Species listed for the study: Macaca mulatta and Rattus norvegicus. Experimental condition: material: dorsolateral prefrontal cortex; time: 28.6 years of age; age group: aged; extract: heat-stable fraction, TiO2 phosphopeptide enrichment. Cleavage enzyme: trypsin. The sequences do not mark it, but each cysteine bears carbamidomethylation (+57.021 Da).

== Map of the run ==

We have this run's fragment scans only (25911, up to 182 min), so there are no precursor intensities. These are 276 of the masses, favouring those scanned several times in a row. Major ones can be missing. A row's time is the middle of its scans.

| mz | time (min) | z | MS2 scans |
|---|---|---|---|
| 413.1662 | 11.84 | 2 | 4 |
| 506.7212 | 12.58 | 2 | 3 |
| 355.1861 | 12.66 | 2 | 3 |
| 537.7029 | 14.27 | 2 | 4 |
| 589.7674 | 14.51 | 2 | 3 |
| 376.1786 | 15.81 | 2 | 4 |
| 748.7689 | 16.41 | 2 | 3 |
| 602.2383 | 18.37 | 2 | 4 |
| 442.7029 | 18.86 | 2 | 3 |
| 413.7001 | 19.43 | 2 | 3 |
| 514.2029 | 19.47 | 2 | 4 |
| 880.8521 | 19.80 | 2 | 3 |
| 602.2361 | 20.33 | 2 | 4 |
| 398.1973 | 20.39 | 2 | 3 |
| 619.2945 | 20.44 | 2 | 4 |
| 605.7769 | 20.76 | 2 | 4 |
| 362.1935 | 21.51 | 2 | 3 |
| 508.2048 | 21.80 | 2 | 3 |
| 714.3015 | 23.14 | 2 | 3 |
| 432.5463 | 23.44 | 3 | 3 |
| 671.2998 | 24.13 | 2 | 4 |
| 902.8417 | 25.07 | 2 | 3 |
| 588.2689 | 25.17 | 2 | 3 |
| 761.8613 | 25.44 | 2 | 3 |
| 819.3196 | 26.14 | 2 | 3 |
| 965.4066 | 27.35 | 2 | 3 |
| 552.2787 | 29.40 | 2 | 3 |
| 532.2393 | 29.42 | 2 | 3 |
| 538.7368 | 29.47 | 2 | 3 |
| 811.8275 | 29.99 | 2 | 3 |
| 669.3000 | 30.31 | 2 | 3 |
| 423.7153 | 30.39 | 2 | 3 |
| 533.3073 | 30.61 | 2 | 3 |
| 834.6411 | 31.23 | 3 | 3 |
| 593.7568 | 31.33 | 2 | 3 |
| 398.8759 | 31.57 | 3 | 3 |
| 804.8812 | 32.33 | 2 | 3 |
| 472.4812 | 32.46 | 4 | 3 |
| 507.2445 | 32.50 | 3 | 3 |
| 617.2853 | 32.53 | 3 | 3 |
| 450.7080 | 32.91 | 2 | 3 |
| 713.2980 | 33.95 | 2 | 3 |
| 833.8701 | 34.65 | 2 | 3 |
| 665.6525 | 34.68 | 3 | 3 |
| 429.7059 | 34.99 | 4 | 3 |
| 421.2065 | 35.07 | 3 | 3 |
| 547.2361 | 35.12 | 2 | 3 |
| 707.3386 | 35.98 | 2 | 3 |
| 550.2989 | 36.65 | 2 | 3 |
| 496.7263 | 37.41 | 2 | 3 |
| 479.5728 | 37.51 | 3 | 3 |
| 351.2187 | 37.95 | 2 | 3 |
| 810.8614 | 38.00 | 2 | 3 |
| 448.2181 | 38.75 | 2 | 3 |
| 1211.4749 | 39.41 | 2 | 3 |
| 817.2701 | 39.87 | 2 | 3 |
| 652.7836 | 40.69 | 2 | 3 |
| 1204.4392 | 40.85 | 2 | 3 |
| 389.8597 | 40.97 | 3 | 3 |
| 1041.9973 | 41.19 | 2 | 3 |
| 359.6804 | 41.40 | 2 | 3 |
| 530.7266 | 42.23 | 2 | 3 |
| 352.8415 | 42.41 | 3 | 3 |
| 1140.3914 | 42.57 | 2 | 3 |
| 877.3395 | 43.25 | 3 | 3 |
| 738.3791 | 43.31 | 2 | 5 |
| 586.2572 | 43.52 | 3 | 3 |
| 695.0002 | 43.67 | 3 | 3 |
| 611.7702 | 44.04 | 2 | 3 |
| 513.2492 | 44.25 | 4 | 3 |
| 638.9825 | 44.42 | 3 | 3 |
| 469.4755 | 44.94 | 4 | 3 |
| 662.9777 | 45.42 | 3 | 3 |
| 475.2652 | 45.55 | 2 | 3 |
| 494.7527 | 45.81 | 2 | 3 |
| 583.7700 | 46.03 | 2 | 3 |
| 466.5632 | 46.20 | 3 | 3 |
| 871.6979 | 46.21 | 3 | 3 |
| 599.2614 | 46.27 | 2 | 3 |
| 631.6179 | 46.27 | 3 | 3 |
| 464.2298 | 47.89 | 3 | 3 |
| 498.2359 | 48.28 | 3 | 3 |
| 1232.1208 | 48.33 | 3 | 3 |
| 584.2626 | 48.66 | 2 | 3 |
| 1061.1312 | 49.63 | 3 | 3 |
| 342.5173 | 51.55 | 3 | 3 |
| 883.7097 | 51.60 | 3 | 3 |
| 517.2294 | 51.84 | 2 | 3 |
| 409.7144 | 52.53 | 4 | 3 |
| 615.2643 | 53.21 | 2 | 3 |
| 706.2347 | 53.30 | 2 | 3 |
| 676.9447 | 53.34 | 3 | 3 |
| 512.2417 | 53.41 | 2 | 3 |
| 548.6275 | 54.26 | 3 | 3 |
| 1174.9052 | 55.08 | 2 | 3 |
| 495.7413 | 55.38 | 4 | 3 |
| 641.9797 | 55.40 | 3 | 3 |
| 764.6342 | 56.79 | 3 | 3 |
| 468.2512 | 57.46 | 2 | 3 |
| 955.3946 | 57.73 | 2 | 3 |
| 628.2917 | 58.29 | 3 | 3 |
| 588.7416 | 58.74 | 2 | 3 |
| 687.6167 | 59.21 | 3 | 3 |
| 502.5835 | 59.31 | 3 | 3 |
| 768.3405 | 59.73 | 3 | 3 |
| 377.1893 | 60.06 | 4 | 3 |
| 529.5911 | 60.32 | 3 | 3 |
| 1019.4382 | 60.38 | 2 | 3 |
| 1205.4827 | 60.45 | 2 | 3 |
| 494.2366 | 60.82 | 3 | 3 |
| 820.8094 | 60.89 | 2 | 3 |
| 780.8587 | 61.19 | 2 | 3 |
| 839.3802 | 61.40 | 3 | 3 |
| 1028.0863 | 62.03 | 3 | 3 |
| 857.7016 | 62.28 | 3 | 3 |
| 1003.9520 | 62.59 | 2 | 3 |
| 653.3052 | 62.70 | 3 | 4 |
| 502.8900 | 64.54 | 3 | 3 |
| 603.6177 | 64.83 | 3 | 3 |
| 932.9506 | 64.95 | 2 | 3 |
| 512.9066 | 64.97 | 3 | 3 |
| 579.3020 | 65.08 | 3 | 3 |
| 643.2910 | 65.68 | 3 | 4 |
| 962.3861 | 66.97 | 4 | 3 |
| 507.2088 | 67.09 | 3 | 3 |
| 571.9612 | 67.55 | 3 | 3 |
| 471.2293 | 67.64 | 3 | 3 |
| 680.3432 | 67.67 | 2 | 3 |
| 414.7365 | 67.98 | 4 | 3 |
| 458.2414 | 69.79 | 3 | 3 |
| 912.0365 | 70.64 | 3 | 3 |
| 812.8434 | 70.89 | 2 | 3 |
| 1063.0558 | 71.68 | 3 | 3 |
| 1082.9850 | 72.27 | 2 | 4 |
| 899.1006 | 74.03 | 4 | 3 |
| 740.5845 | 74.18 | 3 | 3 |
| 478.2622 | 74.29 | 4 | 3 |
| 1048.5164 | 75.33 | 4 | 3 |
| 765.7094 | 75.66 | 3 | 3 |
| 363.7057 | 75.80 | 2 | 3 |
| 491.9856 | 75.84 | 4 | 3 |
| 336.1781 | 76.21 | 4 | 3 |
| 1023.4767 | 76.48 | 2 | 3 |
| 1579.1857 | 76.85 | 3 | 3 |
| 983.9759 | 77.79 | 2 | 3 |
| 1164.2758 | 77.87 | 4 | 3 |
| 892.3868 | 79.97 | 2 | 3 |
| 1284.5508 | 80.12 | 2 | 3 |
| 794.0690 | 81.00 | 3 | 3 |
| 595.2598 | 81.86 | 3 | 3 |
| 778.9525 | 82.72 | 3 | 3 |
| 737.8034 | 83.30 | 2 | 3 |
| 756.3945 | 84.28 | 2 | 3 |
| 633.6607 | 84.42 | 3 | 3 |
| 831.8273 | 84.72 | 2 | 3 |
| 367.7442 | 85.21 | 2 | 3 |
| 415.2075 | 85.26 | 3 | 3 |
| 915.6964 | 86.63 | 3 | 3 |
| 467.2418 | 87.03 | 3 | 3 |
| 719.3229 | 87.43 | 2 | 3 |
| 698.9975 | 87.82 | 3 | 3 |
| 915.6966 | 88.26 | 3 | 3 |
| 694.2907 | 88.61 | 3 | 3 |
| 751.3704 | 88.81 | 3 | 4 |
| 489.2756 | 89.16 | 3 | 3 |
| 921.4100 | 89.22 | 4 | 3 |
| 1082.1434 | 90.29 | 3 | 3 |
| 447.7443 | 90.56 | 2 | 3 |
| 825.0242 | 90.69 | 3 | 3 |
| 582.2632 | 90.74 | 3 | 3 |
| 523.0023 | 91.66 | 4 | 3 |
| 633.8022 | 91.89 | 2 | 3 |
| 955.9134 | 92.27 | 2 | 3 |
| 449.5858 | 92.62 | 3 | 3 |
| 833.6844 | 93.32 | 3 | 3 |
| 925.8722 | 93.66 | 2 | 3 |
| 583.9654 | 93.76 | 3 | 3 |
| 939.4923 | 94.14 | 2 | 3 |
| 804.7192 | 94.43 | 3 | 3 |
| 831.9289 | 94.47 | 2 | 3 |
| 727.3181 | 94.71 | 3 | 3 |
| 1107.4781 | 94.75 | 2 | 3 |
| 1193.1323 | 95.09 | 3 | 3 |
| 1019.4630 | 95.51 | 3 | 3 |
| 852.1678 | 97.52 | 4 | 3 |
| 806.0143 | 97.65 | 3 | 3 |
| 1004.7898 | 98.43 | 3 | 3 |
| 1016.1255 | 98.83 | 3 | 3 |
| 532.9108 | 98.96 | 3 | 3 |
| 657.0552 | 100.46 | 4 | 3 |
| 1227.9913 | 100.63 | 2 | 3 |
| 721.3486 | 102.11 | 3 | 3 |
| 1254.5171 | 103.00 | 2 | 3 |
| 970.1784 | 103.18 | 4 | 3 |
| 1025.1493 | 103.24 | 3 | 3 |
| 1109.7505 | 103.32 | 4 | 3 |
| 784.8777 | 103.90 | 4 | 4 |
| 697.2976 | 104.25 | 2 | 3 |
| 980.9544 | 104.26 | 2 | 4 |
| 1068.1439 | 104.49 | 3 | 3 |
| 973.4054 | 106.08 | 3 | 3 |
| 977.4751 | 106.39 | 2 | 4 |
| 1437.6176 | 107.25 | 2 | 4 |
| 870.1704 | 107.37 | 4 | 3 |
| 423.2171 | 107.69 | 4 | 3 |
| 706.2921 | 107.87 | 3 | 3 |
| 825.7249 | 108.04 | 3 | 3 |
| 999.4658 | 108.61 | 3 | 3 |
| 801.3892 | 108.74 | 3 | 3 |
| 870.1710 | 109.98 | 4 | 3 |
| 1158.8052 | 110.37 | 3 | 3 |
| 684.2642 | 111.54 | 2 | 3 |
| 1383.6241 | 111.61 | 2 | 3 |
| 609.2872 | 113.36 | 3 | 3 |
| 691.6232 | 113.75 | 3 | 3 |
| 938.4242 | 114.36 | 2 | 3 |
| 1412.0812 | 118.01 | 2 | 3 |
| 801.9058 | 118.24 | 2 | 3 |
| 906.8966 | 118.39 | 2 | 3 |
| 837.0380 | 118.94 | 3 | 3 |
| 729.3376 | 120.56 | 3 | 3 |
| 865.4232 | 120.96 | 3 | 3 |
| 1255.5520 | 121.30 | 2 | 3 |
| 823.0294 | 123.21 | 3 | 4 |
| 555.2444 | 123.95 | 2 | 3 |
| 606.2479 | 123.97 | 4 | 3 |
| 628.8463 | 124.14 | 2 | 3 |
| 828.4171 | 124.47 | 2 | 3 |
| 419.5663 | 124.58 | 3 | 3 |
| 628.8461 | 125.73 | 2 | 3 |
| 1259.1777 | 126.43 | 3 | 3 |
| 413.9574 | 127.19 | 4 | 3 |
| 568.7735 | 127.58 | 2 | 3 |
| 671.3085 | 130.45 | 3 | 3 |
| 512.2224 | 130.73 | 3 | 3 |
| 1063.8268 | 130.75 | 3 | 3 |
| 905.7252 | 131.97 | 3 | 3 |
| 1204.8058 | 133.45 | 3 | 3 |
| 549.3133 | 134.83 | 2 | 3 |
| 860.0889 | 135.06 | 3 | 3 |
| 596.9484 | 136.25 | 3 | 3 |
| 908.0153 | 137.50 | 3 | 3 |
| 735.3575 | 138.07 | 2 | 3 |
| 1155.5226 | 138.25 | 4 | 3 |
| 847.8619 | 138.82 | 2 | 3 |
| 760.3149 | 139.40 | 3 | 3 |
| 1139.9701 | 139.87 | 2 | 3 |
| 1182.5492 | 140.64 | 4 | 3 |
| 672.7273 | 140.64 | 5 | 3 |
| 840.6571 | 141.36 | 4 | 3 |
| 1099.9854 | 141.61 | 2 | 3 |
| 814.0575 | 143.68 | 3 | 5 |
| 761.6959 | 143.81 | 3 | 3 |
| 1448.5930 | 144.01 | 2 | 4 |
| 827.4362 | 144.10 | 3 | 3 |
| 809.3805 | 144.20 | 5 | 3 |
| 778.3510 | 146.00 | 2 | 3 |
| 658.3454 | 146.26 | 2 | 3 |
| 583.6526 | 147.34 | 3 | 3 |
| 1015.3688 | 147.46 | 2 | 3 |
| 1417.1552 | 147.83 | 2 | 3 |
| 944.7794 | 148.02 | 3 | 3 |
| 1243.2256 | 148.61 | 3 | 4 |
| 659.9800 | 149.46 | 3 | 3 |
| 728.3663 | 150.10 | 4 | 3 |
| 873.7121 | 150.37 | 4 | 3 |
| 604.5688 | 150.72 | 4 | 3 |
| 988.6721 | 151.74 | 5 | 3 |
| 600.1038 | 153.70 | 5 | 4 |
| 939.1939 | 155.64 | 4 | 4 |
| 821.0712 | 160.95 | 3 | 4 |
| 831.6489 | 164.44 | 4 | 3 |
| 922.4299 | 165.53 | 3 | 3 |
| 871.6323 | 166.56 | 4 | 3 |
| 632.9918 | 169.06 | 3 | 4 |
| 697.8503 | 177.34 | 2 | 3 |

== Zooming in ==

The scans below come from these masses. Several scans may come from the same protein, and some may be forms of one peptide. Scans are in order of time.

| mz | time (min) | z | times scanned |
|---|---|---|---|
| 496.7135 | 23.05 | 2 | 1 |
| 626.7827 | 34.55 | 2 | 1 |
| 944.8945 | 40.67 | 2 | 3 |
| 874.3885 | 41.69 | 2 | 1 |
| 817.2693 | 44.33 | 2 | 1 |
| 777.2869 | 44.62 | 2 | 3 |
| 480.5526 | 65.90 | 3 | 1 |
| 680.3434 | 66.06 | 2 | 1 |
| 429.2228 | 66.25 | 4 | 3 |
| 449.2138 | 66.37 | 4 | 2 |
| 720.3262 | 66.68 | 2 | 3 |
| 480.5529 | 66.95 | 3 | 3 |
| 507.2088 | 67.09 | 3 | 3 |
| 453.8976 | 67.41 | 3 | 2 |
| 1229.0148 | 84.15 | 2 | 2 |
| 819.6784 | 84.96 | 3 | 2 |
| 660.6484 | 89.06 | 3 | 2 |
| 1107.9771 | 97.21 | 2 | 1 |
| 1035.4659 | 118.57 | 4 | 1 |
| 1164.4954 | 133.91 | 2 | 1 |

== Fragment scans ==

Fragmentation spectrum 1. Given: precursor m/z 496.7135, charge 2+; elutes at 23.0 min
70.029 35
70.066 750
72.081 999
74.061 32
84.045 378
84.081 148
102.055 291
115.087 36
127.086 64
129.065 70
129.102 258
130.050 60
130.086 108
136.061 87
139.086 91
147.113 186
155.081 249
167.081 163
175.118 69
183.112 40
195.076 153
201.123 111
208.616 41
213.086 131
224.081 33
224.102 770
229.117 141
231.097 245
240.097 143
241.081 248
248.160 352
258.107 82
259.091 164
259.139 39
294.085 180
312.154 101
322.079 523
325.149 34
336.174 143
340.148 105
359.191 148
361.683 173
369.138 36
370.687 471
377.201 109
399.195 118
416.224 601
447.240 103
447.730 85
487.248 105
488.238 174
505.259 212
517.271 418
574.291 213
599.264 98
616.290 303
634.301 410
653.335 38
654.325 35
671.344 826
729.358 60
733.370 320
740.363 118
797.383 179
Candidates, best first:
1) PGS[Phospho]PGTPGSR 0.99
From: Microtubule-associated protein tau (MAPT, P57786)
Marked peaks:
y7	671.344
b3-H3PO4	224.102
imm(P)	70.066
y4	416.224
b3	322.079
y8-H3PO4++	370.687
y5	517.271
b2	155.081
y6	574.291
a3	294.085
y9-H3PO4	797.383
y7++	336.174
y4-NH3	399.195
y8-H3PO4	740.363
y1	175.118
a2	127.086
y5++	259.139
y7-H2O	653.335
imm(T)	74.061

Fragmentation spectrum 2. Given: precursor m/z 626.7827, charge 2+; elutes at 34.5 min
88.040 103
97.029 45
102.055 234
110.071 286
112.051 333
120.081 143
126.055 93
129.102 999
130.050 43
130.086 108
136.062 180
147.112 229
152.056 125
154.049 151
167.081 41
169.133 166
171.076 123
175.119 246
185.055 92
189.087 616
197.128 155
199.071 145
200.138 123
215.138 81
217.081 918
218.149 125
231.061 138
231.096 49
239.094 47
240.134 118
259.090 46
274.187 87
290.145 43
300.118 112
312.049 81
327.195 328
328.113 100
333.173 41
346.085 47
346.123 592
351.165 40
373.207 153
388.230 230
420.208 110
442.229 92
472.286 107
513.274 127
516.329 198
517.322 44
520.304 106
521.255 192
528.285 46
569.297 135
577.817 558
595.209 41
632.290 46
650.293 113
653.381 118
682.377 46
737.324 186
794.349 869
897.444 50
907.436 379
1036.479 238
Candidates, best first:
1) SEELGSETSDAK 0.99
From: Microtubule-associated protein tau (MAPT, P57786)
Marked peaks:
y1-H2O	129.102
b2	217.081
y8	794.349
a2	189.087
b3	346.123
y9	907.436
y10	1036.479
imm(E)	102.055
y1	147.112
y5	521.255
y7	737.324
b2-H2O	199.071
y2	218.149
y2-H2O	200.138
y6	650.293
y4	420.208
y1-NH3	130.086
imm(D)	88.040
b3-H2O	328.113
internal ET	231.096
y6-H2O	632.290
internal EE	259.090
y3	333.173

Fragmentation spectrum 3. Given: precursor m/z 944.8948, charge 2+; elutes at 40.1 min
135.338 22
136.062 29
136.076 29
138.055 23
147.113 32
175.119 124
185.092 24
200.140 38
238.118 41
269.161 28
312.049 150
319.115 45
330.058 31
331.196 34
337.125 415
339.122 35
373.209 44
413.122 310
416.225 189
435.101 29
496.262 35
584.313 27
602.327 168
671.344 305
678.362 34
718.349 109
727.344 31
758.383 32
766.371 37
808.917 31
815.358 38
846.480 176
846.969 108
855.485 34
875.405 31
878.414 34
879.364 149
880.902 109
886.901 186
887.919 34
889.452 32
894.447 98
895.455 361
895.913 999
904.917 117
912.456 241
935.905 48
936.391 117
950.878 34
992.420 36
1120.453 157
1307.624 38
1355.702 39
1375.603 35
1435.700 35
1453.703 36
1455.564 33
Compared with scan 1, the neutral mass is about 896.36 Da heavier. Shared peaks include that scan's y1, y4 and y7.
Candidates, best first:
1) SGDRSGYSS[Phospho]PGSPGTPGSR 0.75
2) SGDRSGYS[Phospho]SPGSPGTPGSR 0.05
The fragments leave the site open.
From: Microtubule-associated protein tau (MAPT, P57786)
Marked peaks, taking the likeliest candidate:
parent-H3PO4++	895.913
y7	671.344
y10	912.456
y4	416.225
b12-H3PO4	1120.453
b9-H3PO4	879.364
y1	175.119
parent-NH3++	936.391
y10-H2O	894.447
parent-H2O++	935.905
y16++	815.358
y16-H3PO4++	766.371
b15-H3PO4	1375.603
b15-H2O	1455.564
y8	758.383
imm(Y)	136.076
internal SP	185.092

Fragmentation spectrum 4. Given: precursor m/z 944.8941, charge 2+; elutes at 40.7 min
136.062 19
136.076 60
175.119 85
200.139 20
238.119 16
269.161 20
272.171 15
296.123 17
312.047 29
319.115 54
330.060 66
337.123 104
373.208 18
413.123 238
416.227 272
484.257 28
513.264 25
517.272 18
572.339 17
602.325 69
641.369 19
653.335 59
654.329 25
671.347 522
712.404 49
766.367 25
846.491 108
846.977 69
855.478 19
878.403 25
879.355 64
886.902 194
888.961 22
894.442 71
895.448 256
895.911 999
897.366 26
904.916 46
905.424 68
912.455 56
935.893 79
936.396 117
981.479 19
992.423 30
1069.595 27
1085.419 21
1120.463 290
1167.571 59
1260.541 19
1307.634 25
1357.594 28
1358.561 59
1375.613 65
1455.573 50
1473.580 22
Against scan 1, the neutral mass is about 896.36 Da heavier. Recurring here: scan 1's y1, y4, y5 and y7.
Candidates, best first:
1) SGDRSGYSSPGS[Phospho]PGTPGSR 0.85
From: Microtubule-associated protein tau (MAPT, P57786)
Marked peaks:
parent-H3PO4++	895.911
y7	671.347
b12-H3PO4	1120.463
y4	416.227
parent-NH3++	936.396
y1	175.119
parent-H2O++	935.893
y10-H3PO4	894.442
b9-H2O	879.355
imm(Y)	136.076
y7-H2O	653.335
b15-H2O	1455.573
y10	992.423
b9	897.366
y7-NH3	654.329
y16-H3PO4++	766.367
b15	1473.580
y11-H3PO4	981.479
y5	517.272

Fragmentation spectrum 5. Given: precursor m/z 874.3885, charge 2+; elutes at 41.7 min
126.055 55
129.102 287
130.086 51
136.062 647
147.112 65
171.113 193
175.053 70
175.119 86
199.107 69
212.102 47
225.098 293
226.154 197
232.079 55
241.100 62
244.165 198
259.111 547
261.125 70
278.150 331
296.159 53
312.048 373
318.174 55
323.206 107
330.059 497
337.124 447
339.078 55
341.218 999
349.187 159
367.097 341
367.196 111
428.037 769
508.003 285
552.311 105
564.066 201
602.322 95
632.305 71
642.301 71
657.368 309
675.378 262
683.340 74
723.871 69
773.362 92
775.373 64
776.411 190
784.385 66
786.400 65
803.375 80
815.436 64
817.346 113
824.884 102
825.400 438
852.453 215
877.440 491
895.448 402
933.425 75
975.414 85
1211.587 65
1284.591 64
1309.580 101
Candidates, best first:
1) TPPAPKT[Phospho]PPS[Phospho]SGEPPK 0.50
2) TPPAPKT[Phospho]PPSS[Phospho]GEPPK 0.45
The fragments leave the site open.
From: a variant or close relative of Microtubule-associated protein tau (MAPT, P57786)
Marked peaks, taking the likeliest candidate:
y3	341.218
y9-H3PO4	877.440
parent-H3PO4++	825.400
b3-H2O	278.150
y1-H2O	129.102
b7-H3PO4	675.378
y2	244.165
y2-H2O	226.154
a2	171.113
b4-H2O	349.187
b4	367.196
y3-H2O	323.206
b13-H3PO4	1309.580
b7	773.362
y9	975.414
y7-H3PO4	683.340
y12-H3PO4++	642.301
b2	199.107
y1	147.112
b3	296.159
y1-NH3	130.086

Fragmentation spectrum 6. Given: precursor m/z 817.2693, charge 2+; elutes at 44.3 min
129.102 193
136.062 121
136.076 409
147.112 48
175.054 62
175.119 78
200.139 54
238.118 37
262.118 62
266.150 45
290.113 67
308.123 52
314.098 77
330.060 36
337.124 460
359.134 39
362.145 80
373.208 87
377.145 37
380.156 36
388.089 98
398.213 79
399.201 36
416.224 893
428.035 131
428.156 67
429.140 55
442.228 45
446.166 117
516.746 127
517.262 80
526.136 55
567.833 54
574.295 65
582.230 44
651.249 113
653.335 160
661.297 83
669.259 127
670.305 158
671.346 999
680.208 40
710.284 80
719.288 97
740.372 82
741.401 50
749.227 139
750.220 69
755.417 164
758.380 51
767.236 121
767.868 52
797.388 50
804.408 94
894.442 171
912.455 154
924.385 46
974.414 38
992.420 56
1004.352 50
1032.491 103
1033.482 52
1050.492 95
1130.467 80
Against scan 4, the neutral mass is about 255.25 Da lighter. Shared peaks include that scan's y1, y4, y7 and y10.
Candidates, best first:
1) SGYS[Phospho]S[Phospho]PGS[Phospho]PGTPGSR 0.75
2) S[Phospho]GYSS[Phospho]PGS[Phospho]PGTPGSR 0.20
The fragments leave the site open.
From: Microtubule-associated protein tau (MAPT, P57786)
Marked peaks, taking the likeliest candidate:
y7	671.346
y4	416.224
imm(Y)	136.076
y10-H3PO4	894.442
y7-H2O	653.335
internal GYS[Phospho]	388.089
y8-H3PO4	740.372
y4-H2O	398.213
y1	175.119
b3-H2O	290.113
y6	574.295
y10	992.420
b3	308.123
y9-H3PO4	797.388
y10-H2O	974.414
b4-H3PO4	377.145
y4-NH3	399.201

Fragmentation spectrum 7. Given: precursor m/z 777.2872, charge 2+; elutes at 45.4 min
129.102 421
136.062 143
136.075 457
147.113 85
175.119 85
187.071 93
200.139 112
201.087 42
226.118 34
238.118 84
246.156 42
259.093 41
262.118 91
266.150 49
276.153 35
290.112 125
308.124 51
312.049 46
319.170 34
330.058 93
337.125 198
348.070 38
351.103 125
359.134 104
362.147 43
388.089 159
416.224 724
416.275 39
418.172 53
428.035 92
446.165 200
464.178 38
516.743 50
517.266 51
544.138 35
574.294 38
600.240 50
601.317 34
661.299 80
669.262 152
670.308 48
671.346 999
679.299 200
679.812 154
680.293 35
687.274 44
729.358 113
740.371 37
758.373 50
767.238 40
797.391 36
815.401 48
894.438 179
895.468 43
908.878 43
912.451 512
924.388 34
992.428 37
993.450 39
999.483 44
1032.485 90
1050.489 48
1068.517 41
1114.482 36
Compared with scan 4, the neutral mass is about 335.21 Da lighter. The peaks in common include that scan's y1, y4, y5 and y7.
Candidates, best first:
1) S[Phospho]GYS[Phospho]SPGSPGTPGSR 0.75
2) S[Phospho]GYSS[Phospho]PGSPGTPGSR 0.15
The fragments leave the site open.
From: Microtubule-associated protein tau (MAPT, P57786)
Marked peaks, taking the likeliest candidate:
y7	671.346
y4	416.224
y10	912.451
imm(Y)	136.075
y10-H2O	894.438
b3	388.089
b3-H3PO4	290.112
y1	175.119
y5	517.266
y8	758.373
y9	815.401
y11	999.483
y12-H3PO4	1068.517
y6	574.294
y8-H2O	740.371
y9-H2O	797.391
b5-H3PO4	544.138
y3	319.170

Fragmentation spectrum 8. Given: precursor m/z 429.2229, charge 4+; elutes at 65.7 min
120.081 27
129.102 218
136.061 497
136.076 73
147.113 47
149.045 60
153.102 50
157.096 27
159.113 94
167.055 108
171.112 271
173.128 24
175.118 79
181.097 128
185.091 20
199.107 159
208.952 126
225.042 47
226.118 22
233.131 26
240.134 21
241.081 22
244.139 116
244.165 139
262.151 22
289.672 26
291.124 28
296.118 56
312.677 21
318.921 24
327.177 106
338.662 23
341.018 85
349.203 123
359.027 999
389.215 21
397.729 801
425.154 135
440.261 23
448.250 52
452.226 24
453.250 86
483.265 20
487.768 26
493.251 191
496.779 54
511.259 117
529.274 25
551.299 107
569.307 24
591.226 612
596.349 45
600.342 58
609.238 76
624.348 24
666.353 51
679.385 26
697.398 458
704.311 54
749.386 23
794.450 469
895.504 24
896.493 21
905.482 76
Candidates, best first:
1) SRT[Phospho]PSLPTPPAREPK 0.95
From: Microtubule-associated protein tau (MAPT, P57786)
Marked peaks:
y7++	397.729
b5-H2O	591.226
y7	794.450
y6	697.398
internal PT-CO	171.112
y1-H2O	129.102
internal PT	199.107
y2	244.165
b3	425.154
internal PT-H2O	181.097
y6++	349.203
b5-H3PO4	511.259
b2	244.139
b3-H3PO4	327.177
b5	609.238
y5	600.342
b5-H2O++	296.118
y9++	496.779
b6-H2O	704.311
y8++	448.250
y1	147.113
internal PS-CO	157.096
y6-H2O	679.385
y8	895.504
b6-H3PO4	624.348
y7-NH3++	389.215
b6-H3PO4++	312.677
internal PS	185.091

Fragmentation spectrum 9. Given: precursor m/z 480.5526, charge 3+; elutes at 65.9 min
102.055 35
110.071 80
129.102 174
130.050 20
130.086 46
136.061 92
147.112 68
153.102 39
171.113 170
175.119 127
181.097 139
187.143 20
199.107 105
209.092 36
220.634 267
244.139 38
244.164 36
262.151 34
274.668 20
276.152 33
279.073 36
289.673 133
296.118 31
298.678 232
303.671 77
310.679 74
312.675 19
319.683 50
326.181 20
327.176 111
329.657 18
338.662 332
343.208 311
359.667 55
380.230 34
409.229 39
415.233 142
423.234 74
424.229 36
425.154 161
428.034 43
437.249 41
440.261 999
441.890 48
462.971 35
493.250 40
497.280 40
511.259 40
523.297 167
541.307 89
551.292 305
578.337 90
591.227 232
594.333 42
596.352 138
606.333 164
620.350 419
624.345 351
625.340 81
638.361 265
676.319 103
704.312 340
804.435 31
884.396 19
Against scan 8, this peptide measures about 274.23 Da lighter. Shared peaks include scan 8's b2 and b3. Moved by the same mass, divided by the ion's charge: scan 8's y9++ to 359.667 (y6++ here).
Candidates, best first:
1) SRT[Phospho]PSLPT[Phospho]PPAR 0.80
2) S[Phospho]RTPSLPT[Phospho]PPAR 0.10
The fragments leave the site open.
From: Microtubule-associated protein tau (MAPT, P57786)
Marked peaks, taking the likeliest candidate:
y4	440.261
y6-H3PO4	620.350
b6-H3PO4	624.345
b6-H2O	704.312
y3	343.208
y4++	220.634
b5-H2O	591.227
y5-H3PO4	523.297
b3	425.154
y1	175.119
b3-H3PO4	327.176
y6-H3PO4++	310.679
y4-NH3	423.234
y6++	359.667
b5-H3PO4	511.259
b2	244.139
b4-H3PO4	424.229
internal T[Phospho]P	279.073
y5-H3PO4++	262.151
b5-H2O++	296.118
y3-NH3	326.181
b6-H3PO4++	312.675

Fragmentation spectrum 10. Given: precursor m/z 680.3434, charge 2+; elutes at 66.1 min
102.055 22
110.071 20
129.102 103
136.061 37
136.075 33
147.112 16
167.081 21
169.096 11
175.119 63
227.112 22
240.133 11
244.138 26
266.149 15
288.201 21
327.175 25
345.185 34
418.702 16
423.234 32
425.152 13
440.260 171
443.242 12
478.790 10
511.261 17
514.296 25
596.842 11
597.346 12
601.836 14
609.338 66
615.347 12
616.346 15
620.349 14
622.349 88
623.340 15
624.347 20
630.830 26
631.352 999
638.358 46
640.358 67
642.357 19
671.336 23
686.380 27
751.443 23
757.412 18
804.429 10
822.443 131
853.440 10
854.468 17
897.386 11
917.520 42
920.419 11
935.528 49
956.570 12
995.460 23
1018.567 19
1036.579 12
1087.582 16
Against scan 8, this peptide measures about 354.19 Da lighter. Recurring here: that scan's b2 and b3. Moved by the same mass: scan 8's y7 to 440.260 (y4 here).
Candidates, best first:
1) SRT[Phospho]PSLPTPPAR 0.65
2) S[Phospho]RTPSLPTPPAR 0.30
The fragments leave the site open.
From: Microtubule-associated protein tau (MAPT, P57786)
Marked peaks, taking the likeliest candidate:
parent-H3PO4++	631.352
y4	440.260
b8-H3PO4	822.443
y1	175.119
y9	935.528
y6	638.358
y9-H2O	917.520
y4-NH3	423.234
b2	244.138
b3-H3PO4	327.175
y7	751.443
parent-H2O++	671.336
b2-NH3	227.112
b6-H3PO4	624.347
y10-H3PO4	1018.567
b5-H3PO4	511.261
b11-H3PO4	1087.582
internal PPA	266.149
y6-H2O	620.349
b3	425.152
internal PA	169.096
b8	920.419

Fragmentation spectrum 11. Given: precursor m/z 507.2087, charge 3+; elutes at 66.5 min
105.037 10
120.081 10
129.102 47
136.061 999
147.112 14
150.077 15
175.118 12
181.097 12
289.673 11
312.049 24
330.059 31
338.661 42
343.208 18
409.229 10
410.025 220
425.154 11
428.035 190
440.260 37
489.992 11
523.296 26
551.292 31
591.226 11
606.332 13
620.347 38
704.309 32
Candidates, best first:
1) S[Phospho]RTPS[Phospho]LPT[Phospho]PPAR 0.45
2) SRT[Phospho]PS[Phospho]LPT[Phospho]PPAR 0.40
The fragments leave the site open.
From: Microtubule-associated protein tau (MAPT, P57786)
Marked peaks, taking the likeliest candidate:
y6-H3PO4	620.347
y4	440.260
b6-H3PO4	704.309
y5-H3PO4	523.296
y3	343.208
y1	175.118
b3	425.154
b5-H3PO4	591.226

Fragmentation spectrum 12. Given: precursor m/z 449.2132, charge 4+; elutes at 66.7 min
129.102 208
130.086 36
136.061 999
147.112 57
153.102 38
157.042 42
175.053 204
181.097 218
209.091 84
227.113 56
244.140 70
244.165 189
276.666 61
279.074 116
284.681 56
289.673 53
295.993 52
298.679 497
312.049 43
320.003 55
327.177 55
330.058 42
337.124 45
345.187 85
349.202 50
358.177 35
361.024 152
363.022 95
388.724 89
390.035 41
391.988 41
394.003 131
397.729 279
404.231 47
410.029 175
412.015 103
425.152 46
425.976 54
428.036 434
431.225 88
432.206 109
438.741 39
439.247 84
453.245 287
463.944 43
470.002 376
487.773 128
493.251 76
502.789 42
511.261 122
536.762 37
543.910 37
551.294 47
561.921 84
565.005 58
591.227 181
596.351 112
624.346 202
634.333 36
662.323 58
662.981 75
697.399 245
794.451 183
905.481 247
Compared with scan 8, the neutral mass is about 79.96 Da heavier. Shared peaks include scan 8's b2, b3, y1, y2, y6, y6++, y7 and y7++. Shifted by that mass, divided by the ion's charge: that scan's y9++ to 536.762.
Candidates, best first:
1) SRT[Phospho]PSLPT[Phospho]PPAREPK 0.85
2) SRTPS[Phospho]LPT[Phospho]PPAREPK 0.15
The fragments leave the site open.
From: Microtubule-associated protein tau (MAPT, P57786)
Marked peaks, taking the likeliest candidate:
y7++	397.729
y6	697.399
y1-H2O	129.102
b6-H3PO4	624.346
y2	244.165
y7	794.451
b5-H2O	591.227
y9-H3PO4++	487.773
b5-H3PO4	511.261
y7-H2O++	388.724
y8-H3PO4++	439.247
b2	244.140
y1	147.112
b2-NH3	227.113
b3-H3PO4	327.177
y6++	349.202
internal PPARE	551.294
b3	425.152
y9++	536.762
y1-NH3	130.086
y9+++	358.177

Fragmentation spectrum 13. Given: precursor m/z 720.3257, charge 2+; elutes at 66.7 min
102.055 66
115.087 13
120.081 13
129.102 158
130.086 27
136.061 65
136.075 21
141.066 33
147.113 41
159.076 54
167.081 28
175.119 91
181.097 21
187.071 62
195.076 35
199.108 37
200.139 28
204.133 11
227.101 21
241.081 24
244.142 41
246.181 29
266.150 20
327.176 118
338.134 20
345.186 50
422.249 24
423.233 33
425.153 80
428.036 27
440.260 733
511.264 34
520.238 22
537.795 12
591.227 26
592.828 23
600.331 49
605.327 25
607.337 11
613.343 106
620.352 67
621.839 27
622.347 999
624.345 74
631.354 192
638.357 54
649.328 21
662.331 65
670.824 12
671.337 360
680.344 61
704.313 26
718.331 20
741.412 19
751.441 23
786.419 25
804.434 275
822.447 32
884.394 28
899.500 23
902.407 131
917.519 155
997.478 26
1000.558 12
Compared with scan 12, this peptide measures about 354.19 Da lighter. Recurring here: that scan's b2 and b3. Moved by the same mass: that scan's y7 to 440.260 (y4 here).
Candidates, best first:
1) SRT[Phospho]PSLPT[Phospho]PPAR 0.80
2) S[Phospho]RTPSLPT[Phospho]PPAR 0.10
3) SRT[Phospho]PS[Phospho]LPTPPAR 0.05
The fragments leave the site open.
From: Microtubule-associated protein tau (MAPT, P57786)
Marked peaks, taking the likeliest candidate:
y4	440.260
parent-H3PO4++	671.337
y9-H3PO4	917.519
b8-H3PO4	902.407
b3-H3PO4	327.176
y1	175.119
b3	425.153
b6-H3PO4	624.345
y6-H3PO4	620.352
b2	244.142
b5-H3PO4	511.264
y4-NH3	423.233
b5-H2O	591.227
y9-H2O	997.478
b6-H2O	704.313
y4-H2O	422.249
y6	718.331
internal PPA	266.150

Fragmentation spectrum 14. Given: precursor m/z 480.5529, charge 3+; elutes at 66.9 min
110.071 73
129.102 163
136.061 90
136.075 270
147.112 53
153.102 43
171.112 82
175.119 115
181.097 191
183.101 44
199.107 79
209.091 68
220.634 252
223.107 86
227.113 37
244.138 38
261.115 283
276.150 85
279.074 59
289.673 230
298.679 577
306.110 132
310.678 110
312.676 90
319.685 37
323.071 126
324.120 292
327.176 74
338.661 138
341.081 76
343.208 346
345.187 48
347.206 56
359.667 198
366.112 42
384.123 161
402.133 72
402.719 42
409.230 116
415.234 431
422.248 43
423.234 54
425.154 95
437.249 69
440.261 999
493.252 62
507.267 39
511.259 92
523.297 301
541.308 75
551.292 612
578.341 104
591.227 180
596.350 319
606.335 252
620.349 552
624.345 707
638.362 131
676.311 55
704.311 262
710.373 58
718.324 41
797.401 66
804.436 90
Against scan 8, this peptide measures about 274.23 Da lighter. The peaks in common include scan 8's b2 and b3. Moved by the same mass, divided by the ion's charge: scan 8's y9++ to 359.667 (y6++ here).
Candidates, best first:
1) SRT[Phospho]PSLPT[Phospho]PPAR 0.55
2) S[Phospho]RTPSLPT[Phospho]PPAR 0.40
3) SRTPS[Phospho]LPT[Phospho]PPAR 0.05
The fragments leave the site open.
From: Microtubule-associated protein tau (MAPT, P57786)
Marked peaks, taking the likeliest candidate:
y4	440.261
b6-H3PO4	624.345
y6-H3PO4	620.349
y3	343.208
y5-H3PO4	523.297
b6-H2O	704.311
y4++	220.634
y6++	359.667
b5-H2O	591.227
y1	175.119
y6-H3PO4++	310.678
b3	425.154
b5-H3PO4	511.259
b6-H3PO4++	312.676
b3-H3PO4	327.176
internal T[Phospho]P	279.074
y4-NH3	423.234
y4-H2O	422.248
y6	718.324
b2	244.138
b2-NH3	227.113

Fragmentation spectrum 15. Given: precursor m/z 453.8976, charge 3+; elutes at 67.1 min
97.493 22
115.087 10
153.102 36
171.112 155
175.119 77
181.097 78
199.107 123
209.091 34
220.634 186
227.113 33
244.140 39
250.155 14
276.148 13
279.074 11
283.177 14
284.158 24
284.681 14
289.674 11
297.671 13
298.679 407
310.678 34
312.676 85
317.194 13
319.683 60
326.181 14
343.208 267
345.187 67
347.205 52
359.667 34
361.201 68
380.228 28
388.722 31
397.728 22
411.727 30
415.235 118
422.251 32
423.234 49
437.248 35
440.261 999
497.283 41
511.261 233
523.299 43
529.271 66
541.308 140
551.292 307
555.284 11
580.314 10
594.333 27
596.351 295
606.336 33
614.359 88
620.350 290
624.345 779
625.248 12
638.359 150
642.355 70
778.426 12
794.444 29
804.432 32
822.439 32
Compared with scan 8, this peptide measures about 354.19 Da lighter. Recurring here: scan 8's b2. Moved by the same mass, divided by the ion's charge: scan 8's y6 to 343.208 (y3 here), y7 to 440.261 (y4 here), y7++ to 220.634 (y4++ here), y8 to 541.308 (y5 here), y9++ to 319.683 (y6++ here).
Candidates, best first:
1) SRTPS[Phospho]LPTPPAR 0.90
From: Microtubule-associated protein tau (MAPT, P57786)
Marked peaks:
y4	440.261
b6-H3PO4	624.345
y6-H2O	620.350
y3	343.208
b5-H3PO4	511.261
y4++	220.634
internal TP-CO	171.112
y6	638.359
y5	541.308
internal TP	199.107
b6-H3PO4++	312.676
internal TP-H2O	181.097
y1	175.119
b7-H3PO4++	361.201
b3	345.187
y6++	319.683
y4-NH3	423.234
y5-H2O	523.299
b2	244.140
y6-H2O++	310.678
b2-NH3	227.113
y4-H2O	422.251
b8-H3PO4	822.439
b8-H3PO4++	411.727
y3-NH3	326.181
a3	317.194

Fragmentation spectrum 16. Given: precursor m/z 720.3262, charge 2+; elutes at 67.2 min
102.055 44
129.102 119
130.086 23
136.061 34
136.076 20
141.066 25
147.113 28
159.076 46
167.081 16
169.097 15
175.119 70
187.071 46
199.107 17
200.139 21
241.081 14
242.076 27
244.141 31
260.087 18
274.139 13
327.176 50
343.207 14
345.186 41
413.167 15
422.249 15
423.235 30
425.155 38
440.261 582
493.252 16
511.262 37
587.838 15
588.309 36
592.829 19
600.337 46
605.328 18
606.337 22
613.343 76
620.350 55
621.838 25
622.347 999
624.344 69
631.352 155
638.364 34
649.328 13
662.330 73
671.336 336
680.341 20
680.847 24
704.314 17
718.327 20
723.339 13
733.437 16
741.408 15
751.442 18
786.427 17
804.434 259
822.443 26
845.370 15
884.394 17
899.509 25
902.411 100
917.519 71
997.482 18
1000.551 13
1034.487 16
Against scan 15, the neutral mass is about 79.97 Da heavier. Shared peaks include that scan's b2, y1, y3 and y4. Shifted by that mass: scan 15's b3 to 425.155, y6 to 718.327.
Candidates, best first:
1) SRT[Phospho]PSLPT[Phospho]PPAR 0.65
2) S[Phospho]RTPSLPT[Phospho]PPAR 0.30
The fragments leave the site open.
From: Microtubule-associated protein tau (MAPT, P57786)
Marked peaks, taking the likeliest candidate:
y4	440.261
parent-H3PO4++	671.336
b8-H3PO4	902.411
y9-H3PO4	917.519
y1	175.119
b6-H3PO4	624.344
y6-H3PO4	620.350
b3-H3PO4	327.176
b3	425.155
b5-H3PO4	511.262
b2	244.141
y4-NH3	423.235
y6	718.327
y9-H2O	997.482
b6-H2O	704.314
y7-H3PO4	733.437
y4-H2O	422.249
y3	343.207

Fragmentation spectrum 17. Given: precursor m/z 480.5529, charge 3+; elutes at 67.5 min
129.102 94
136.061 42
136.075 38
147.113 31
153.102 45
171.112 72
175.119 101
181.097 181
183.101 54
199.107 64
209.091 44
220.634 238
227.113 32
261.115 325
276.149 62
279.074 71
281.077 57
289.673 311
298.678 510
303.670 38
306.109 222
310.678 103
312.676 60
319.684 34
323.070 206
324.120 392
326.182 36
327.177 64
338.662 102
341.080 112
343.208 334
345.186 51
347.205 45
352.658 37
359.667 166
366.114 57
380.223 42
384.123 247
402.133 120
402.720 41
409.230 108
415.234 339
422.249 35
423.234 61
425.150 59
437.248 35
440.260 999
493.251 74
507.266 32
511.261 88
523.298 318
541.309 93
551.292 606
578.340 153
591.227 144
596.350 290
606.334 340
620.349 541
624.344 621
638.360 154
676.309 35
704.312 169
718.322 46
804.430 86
Against scan 15, the neutral mass is about 79.97 Da heavier. The peaks in common include that scan's y1, y3, y4 and y4++. Moved by the same mass, divided by the ion's charge: that scan's b3 to 425.150, y6 to 718.322, y6++ to 359.667.
Candidates, best first:
1) SRT[Phospho]PSLPT[Phospho]PPAR 0.65
2) S[Phospho]RTPSLPT[Phospho]PPAR 0.20
3) SRTPS[Phospho]LPT[Phospho]PPAR 0.10
The fragments leave the site open.
From: Microtubule-associated protein tau (MAPT, P57786)
Marked peaks, taking the likeliest candidate:
y4	440.260
b6-H3PO4	624.344
y6-H3PO4	620.349
y3	343.208
y5-H3PO4	523.298
y4++	220.634
b6-H2O	704.312
y6++	359.667
b5-H2O	591.227
y6-H3PO4++	310.678
y1	175.119
b5-H3PO4	511.261
internal T[Phospho]P	279.074
b3-H3PO4	327.177
y4-NH3	423.234
b6-H3PO4++	312.676
b3	425.150
y6	718.322
b6-H2O++	352.658
y3-NH3	326.182
y4-H2O	422.249
b2-NH3	227.113

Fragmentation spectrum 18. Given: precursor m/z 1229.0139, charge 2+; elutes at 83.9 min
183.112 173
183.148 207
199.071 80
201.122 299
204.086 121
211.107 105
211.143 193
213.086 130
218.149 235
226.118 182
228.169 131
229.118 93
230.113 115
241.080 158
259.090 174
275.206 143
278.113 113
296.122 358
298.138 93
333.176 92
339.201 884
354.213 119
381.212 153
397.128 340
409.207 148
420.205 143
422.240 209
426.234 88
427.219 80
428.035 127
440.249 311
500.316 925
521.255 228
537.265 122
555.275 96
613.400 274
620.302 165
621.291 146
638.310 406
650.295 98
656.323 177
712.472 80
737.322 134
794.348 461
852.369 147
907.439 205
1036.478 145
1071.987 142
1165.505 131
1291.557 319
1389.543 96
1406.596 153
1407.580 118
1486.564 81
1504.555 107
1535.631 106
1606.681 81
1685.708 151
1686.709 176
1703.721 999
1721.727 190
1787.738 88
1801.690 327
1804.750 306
Against scan 2, this peptide measures about 1204.46 Da heavier. Shared peaks include that scan's y3, y4, y5, y6, y7, y8, y9 and y10.
Candidates, best first:
1) ESPLQTPAEDGS[Phospho]EELGSETSDAK 0.99
From: Microtubule-associated protein tau (MAPT, P57786)
Marked peaks:
y17-H3PO4	1703.721
internal PLQ	339.201
y8	794.348
b6-H2O	638.310
b3-H2O	296.122
y17	1801.690
y13-H3PO4	1291.557
internal PLQT	440.249
y18-H3PO4	1804.750
y2-NH3	201.122
y2	218.149
y5	521.255
internal PL-CO	183.148
y9	907.439
internal PL	211.143
b6	656.323
internal EE	259.090
internal EE-H2O	241.080
y14-H3PO4	1406.596
b4-H2O	409.207
y17-H3PO4++	852.369
y10	1036.478
y4	420.205
y21-H3PO4++	1071.987
y7	737.322
y11	1165.505
b5-H2O	537.265
internal QT	230.113
y14	1504.555
y15-H3PO4	1535.631
y6	650.295
b5	555.275
y13	1389.543
internal PAE	298.138
y3	333.176
internal SPLQ	426.234
y16-H3PO4	1606.681
y14-H2O	1486.564
b4	427.219
b2-H2O	199.071

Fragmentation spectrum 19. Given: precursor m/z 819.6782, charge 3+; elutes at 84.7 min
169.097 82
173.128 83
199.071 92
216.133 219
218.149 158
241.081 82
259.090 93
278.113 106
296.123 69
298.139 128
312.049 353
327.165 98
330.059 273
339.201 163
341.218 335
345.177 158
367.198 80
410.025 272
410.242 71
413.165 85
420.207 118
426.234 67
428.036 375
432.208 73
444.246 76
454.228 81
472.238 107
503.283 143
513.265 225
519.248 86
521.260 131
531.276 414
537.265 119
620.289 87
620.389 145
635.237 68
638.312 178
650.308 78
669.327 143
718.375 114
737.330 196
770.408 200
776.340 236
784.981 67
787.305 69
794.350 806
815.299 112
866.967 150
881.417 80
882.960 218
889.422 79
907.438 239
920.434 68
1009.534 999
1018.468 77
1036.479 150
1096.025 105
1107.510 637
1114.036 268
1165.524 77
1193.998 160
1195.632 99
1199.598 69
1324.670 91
Same neutral mass as scan 18, in a different charge state. A modification may sit on another residue here, which would move the fragments between the two sites. The peaks in common include scan 18's y4, y5, y6, y7, y8, y9, y10 and y11.
Candidates, best first:
1) ES[Phospho]PLQTPAEDGSEELGSETSDAK 0.70
2) ESPLQT[Phospho]PAEDGSEELGSETSDAK 0.25
The fragments leave the site open.
From: Microtubule-associated protein tau (MAPT, P57786)
Marked peaks, taking the likeliest candidate:
y8	794.350
b11-H3PO4	1107.510
y9	907.438
y8-H2O	776.340
y7	737.330
b6-H3PO4	638.312
internal PLQ	339.201
y2	218.149
y10	1036.479
y5	521.260
internal PAE	298.139
b5-H3PO4	537.265
y4	420.207
internal QTP	327.165
b2-H3PO4	199.071
internal PAED	413.165
y9++	454.228
y9-H2O	889.422
y6	650.308
y11	1165.524
y10-H2O	1018.468
b3-H3PO4	296.123
b5	635.237

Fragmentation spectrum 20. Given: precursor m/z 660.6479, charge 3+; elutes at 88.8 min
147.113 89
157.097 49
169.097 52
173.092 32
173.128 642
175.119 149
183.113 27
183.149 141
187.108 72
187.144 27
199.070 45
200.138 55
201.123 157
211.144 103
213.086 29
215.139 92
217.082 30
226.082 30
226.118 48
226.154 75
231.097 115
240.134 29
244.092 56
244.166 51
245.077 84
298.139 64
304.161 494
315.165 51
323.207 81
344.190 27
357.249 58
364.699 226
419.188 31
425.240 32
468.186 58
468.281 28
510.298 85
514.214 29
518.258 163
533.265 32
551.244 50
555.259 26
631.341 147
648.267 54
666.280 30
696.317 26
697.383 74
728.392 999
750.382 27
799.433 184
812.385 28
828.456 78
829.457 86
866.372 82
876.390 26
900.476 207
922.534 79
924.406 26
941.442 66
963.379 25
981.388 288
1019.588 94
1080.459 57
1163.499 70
Candidates, best first:
1) AKST[Phospho]PTAEDVTAPLVDER 0.55
2) AKS[Phospho]TPTAEDVTAPLVDER 0.45
The fragments leave the site open.
From: Microtubule-associated protein tau (MAPT, P57786)
Marked peaks, taking the likeliest candidate:
y6	728.392
internal VT-CO	173.128
y2	304.161
b9	981.388
y6++	364.699
y8	900.476
y7	799.433
y4	518.258
internal VT	201.123
y1	175.119
y5	631.341
internal PL-CO	183.149
internal PL	211.144
internal ED	245.077
b8	866.372
b11-H2O	1163.499
b4	468.186
b10	1080.459
b2	200.138
b6-H2O	648.267
internal AP	169.097
internal TA	173.092
internal PLVD	425.240
y3	419.188
b6	666.280
internal ED-CO	217.082
b4-NH3++	226.082
internal PTAED	514.214
b2-NH3	183.113
b9-H2O	963.379

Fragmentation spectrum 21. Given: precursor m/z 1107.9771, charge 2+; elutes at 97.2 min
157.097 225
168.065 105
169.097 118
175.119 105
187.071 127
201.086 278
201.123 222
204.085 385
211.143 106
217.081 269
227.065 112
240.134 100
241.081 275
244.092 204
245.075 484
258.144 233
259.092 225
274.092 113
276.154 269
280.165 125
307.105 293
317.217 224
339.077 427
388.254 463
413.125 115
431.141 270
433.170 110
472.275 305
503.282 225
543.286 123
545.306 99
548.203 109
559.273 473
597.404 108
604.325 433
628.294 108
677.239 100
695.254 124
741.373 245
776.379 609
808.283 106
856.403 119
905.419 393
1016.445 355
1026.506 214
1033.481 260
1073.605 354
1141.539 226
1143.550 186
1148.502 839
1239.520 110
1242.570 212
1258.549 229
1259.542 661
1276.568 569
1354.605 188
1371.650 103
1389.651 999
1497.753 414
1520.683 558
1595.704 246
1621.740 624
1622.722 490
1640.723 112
Candidates, best first:
1) DQ[Deamidated]EGYTMLQDQEGDTDAGLK 0.90
From: Microtubule-associated protein tau (MAPT, P57786)
Marked peaks:
y13	1389.651
y11	1148.502
y12-NH3	1259.542
y15	1621.740
y8	776.379
y12	1276.568
y14	1520.683
b2	245.075
y4	388.254
y6	604.325
y9	905.419
y10-NH3	1016.445
internal Q[Deamidated]E-H2O	241.081
b4	431.141
a2	217.081
y10	1033.481
y12-H2O	1258.549
internal Q[Deamidated]E	259.092
y5	503.282
y3	317.217
internal QD	244.092
internal EG	187.071
b6	695.254
b4-H2O	413.125
b2-H2O	227.065
b7-H2O	808.283
y13-H2O	1371.650
b6-H2O	677.239

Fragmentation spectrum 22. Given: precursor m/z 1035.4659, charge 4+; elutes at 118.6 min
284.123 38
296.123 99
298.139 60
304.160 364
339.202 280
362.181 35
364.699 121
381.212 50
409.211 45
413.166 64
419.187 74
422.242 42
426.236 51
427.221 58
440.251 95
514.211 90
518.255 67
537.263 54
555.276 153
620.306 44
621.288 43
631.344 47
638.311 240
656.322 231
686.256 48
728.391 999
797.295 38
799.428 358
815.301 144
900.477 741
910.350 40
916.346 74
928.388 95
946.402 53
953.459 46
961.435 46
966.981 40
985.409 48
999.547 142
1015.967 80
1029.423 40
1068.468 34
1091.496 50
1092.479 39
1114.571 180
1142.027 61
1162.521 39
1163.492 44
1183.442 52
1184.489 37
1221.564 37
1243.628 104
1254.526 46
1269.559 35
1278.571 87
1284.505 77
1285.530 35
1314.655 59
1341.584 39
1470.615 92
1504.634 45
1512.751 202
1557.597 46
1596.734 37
Candidates, best first:
1) ESPLQTPAEDGSEELGSETSDAKST[Phospho]PTAEDVTAPLVDER 0.50
2) ESPLQTPAEDGSEELGSETSDAKS[Phospho]TPTAEDVTAPLVDER 0.30
3) ESPLQTPAEDGSEELGSETS[Phospho]DAKSTPTAEDVTAPLVDER 0.20
The fragments leave the site open.
From: Microtubule-associated protein tau (MAPT, P57786)
Marked peaks, taking the likeliest candidate:
y6	728.391
y8	900.477
y2	304.160
y7	799.428
internal PLQ	339.202
b6-H2O	638.311
b6	656.322
y14	1512.751
y10	1114.571
b5	555.276
y9	999.547
y6++	364.699
y11	1243.628
b3-H2O	296.123
internal PLQT	440.251
b14	1470.615
internal PTAED	514.211
y24++	1278.571
y3	419.187
y4	518.255
internal PAED	413.166
y21++	1142.027
internal PAE	298.139
y12	1314.655
b4	427.221
b5-H2O	537.263
internal SPLQ	426.236
y20++	1091.496
y5	631.344
b9	953.459
b4-H2O	409.211
b29-NH3++	1504.634
b13	1341.584
y24-H2O++	1269.559

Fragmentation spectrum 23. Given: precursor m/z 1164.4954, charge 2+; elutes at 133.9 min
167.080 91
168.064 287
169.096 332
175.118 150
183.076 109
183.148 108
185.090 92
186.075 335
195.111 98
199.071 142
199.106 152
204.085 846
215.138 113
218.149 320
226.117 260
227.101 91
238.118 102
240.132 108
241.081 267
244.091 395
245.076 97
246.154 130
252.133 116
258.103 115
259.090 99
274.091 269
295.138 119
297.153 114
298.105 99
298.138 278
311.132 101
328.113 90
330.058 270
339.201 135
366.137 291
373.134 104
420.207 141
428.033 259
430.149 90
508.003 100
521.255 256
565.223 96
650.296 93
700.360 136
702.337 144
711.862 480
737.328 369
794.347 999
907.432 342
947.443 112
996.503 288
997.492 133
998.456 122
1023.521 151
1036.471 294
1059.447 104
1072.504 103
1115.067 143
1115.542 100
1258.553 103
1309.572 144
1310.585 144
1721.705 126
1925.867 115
Relative to scan 18, the neutral mass is about 129.04 Da lighter. The peaks in common include that scan's y2, y4, y5, y6, y7, y8, y9 and y10.
Candidates, best first:
1) SPLQT[Phospho]PAEDGSEELGSETSDAK 0.55
2) S[Phospho]PLQTPAEDGSEELGSETSDAK 0.45
The fragments leave the site open.
From: Microtubule-associated protein tau (MAPT, P57786)
Marked peaks, taking the likeliest candidate:
y8	794.347
y7	737.328
y9	907.432
y2	218.149
y10	1036.471
internal PAE	298.138
y5	521.255
y13 isotope	1310.585
y13	1309.572
y4	420.207
internal PLQ	339.201
internal AEDG	373.134
y6	650.296
b2	185.090
b2-H2O	167.080

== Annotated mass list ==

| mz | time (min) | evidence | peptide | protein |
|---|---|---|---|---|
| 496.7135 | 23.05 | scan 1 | PGS[Phospho]PGTPGSR | MAPT |
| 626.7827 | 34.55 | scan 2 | SEELGSETSDAK | MAPT |
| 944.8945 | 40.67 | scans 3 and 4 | SGDRSGYSSPGS[Phospho]PGTPGSR | MAPT |
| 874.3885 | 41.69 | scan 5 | TPPAPKT[Phospho]PPS[Phospho]SGEPPK (site uncertain) | a variant or close relative of MAPT |
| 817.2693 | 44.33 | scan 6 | SGYS[Phospho]S[Phospho]PGS[Phospho]PGTPGSR (site uncertain) | MAPT |
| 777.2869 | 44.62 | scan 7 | S[Phospho]GYS[Phospho]SPGSPGTPGSR (site uncertain) | MAPT |
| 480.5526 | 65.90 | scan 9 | SRT[Phospho]PSLPT[Phospho]PPAR (site uncertain) | MAPT |
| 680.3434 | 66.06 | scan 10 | SRT[Phospho]PSLPTPPAR (site uncertain) | MAPT |
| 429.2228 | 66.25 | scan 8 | SRT[Phospho]PSLPTPPAREPK | MAPT |
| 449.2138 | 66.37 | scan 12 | SRT[Phospho]PSLPT[Phospho]PPAREPK (site uncertain) | MAPT |
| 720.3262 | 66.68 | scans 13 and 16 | SRT[Phospho]PSLPT[Phospho]PPAR (site uncertain) | MAPT |
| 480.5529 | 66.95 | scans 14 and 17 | SRT[Phospho]PSLPT[Phospho]PPAR (site uncertain) | MAPT |
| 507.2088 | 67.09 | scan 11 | S[Phospho]RTPS[Phospho]LPT[Phospho]PPAR (site uncertain) | MAPT |
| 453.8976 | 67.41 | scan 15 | SRTPS[Phospho]LPTPPAR | MAPT |
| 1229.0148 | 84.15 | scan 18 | ESPLQTPAEDGS[Phospho]EELGSETSDAK | MAPT |
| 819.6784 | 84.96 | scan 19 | ES[Phospho]PLQTPAEDGSEELGSETSDAK (site uncertain) | MAPT |
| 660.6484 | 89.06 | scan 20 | AKST[Phospho]PTAEDVTAPLVDER (site uncertain) | MAPT |
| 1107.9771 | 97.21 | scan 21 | DQ[Deamidated]EGYTMLQDQEGDTDAGLK | MAPT |
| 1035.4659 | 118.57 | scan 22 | ESPLQTPAEDGSEELGSETSDAKST[Phospho]PTAEDVTAPLVDER (site uncertain) | MAPT |
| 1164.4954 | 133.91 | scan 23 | SPLQT[Phospho]PAEDGSEELGSETSDAK (site uncertain) | MAPT |

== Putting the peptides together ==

- Scans 1, 2, 3, 4, 5, 6, 7, 8, 9, 10, 11, 12, 13, 14, 15, 16, 17, 18, 19, 20, 21, 22 and 23: 12 peptides of Microtubule-associated protein tau (MAPT, P57786) or of its close relatives.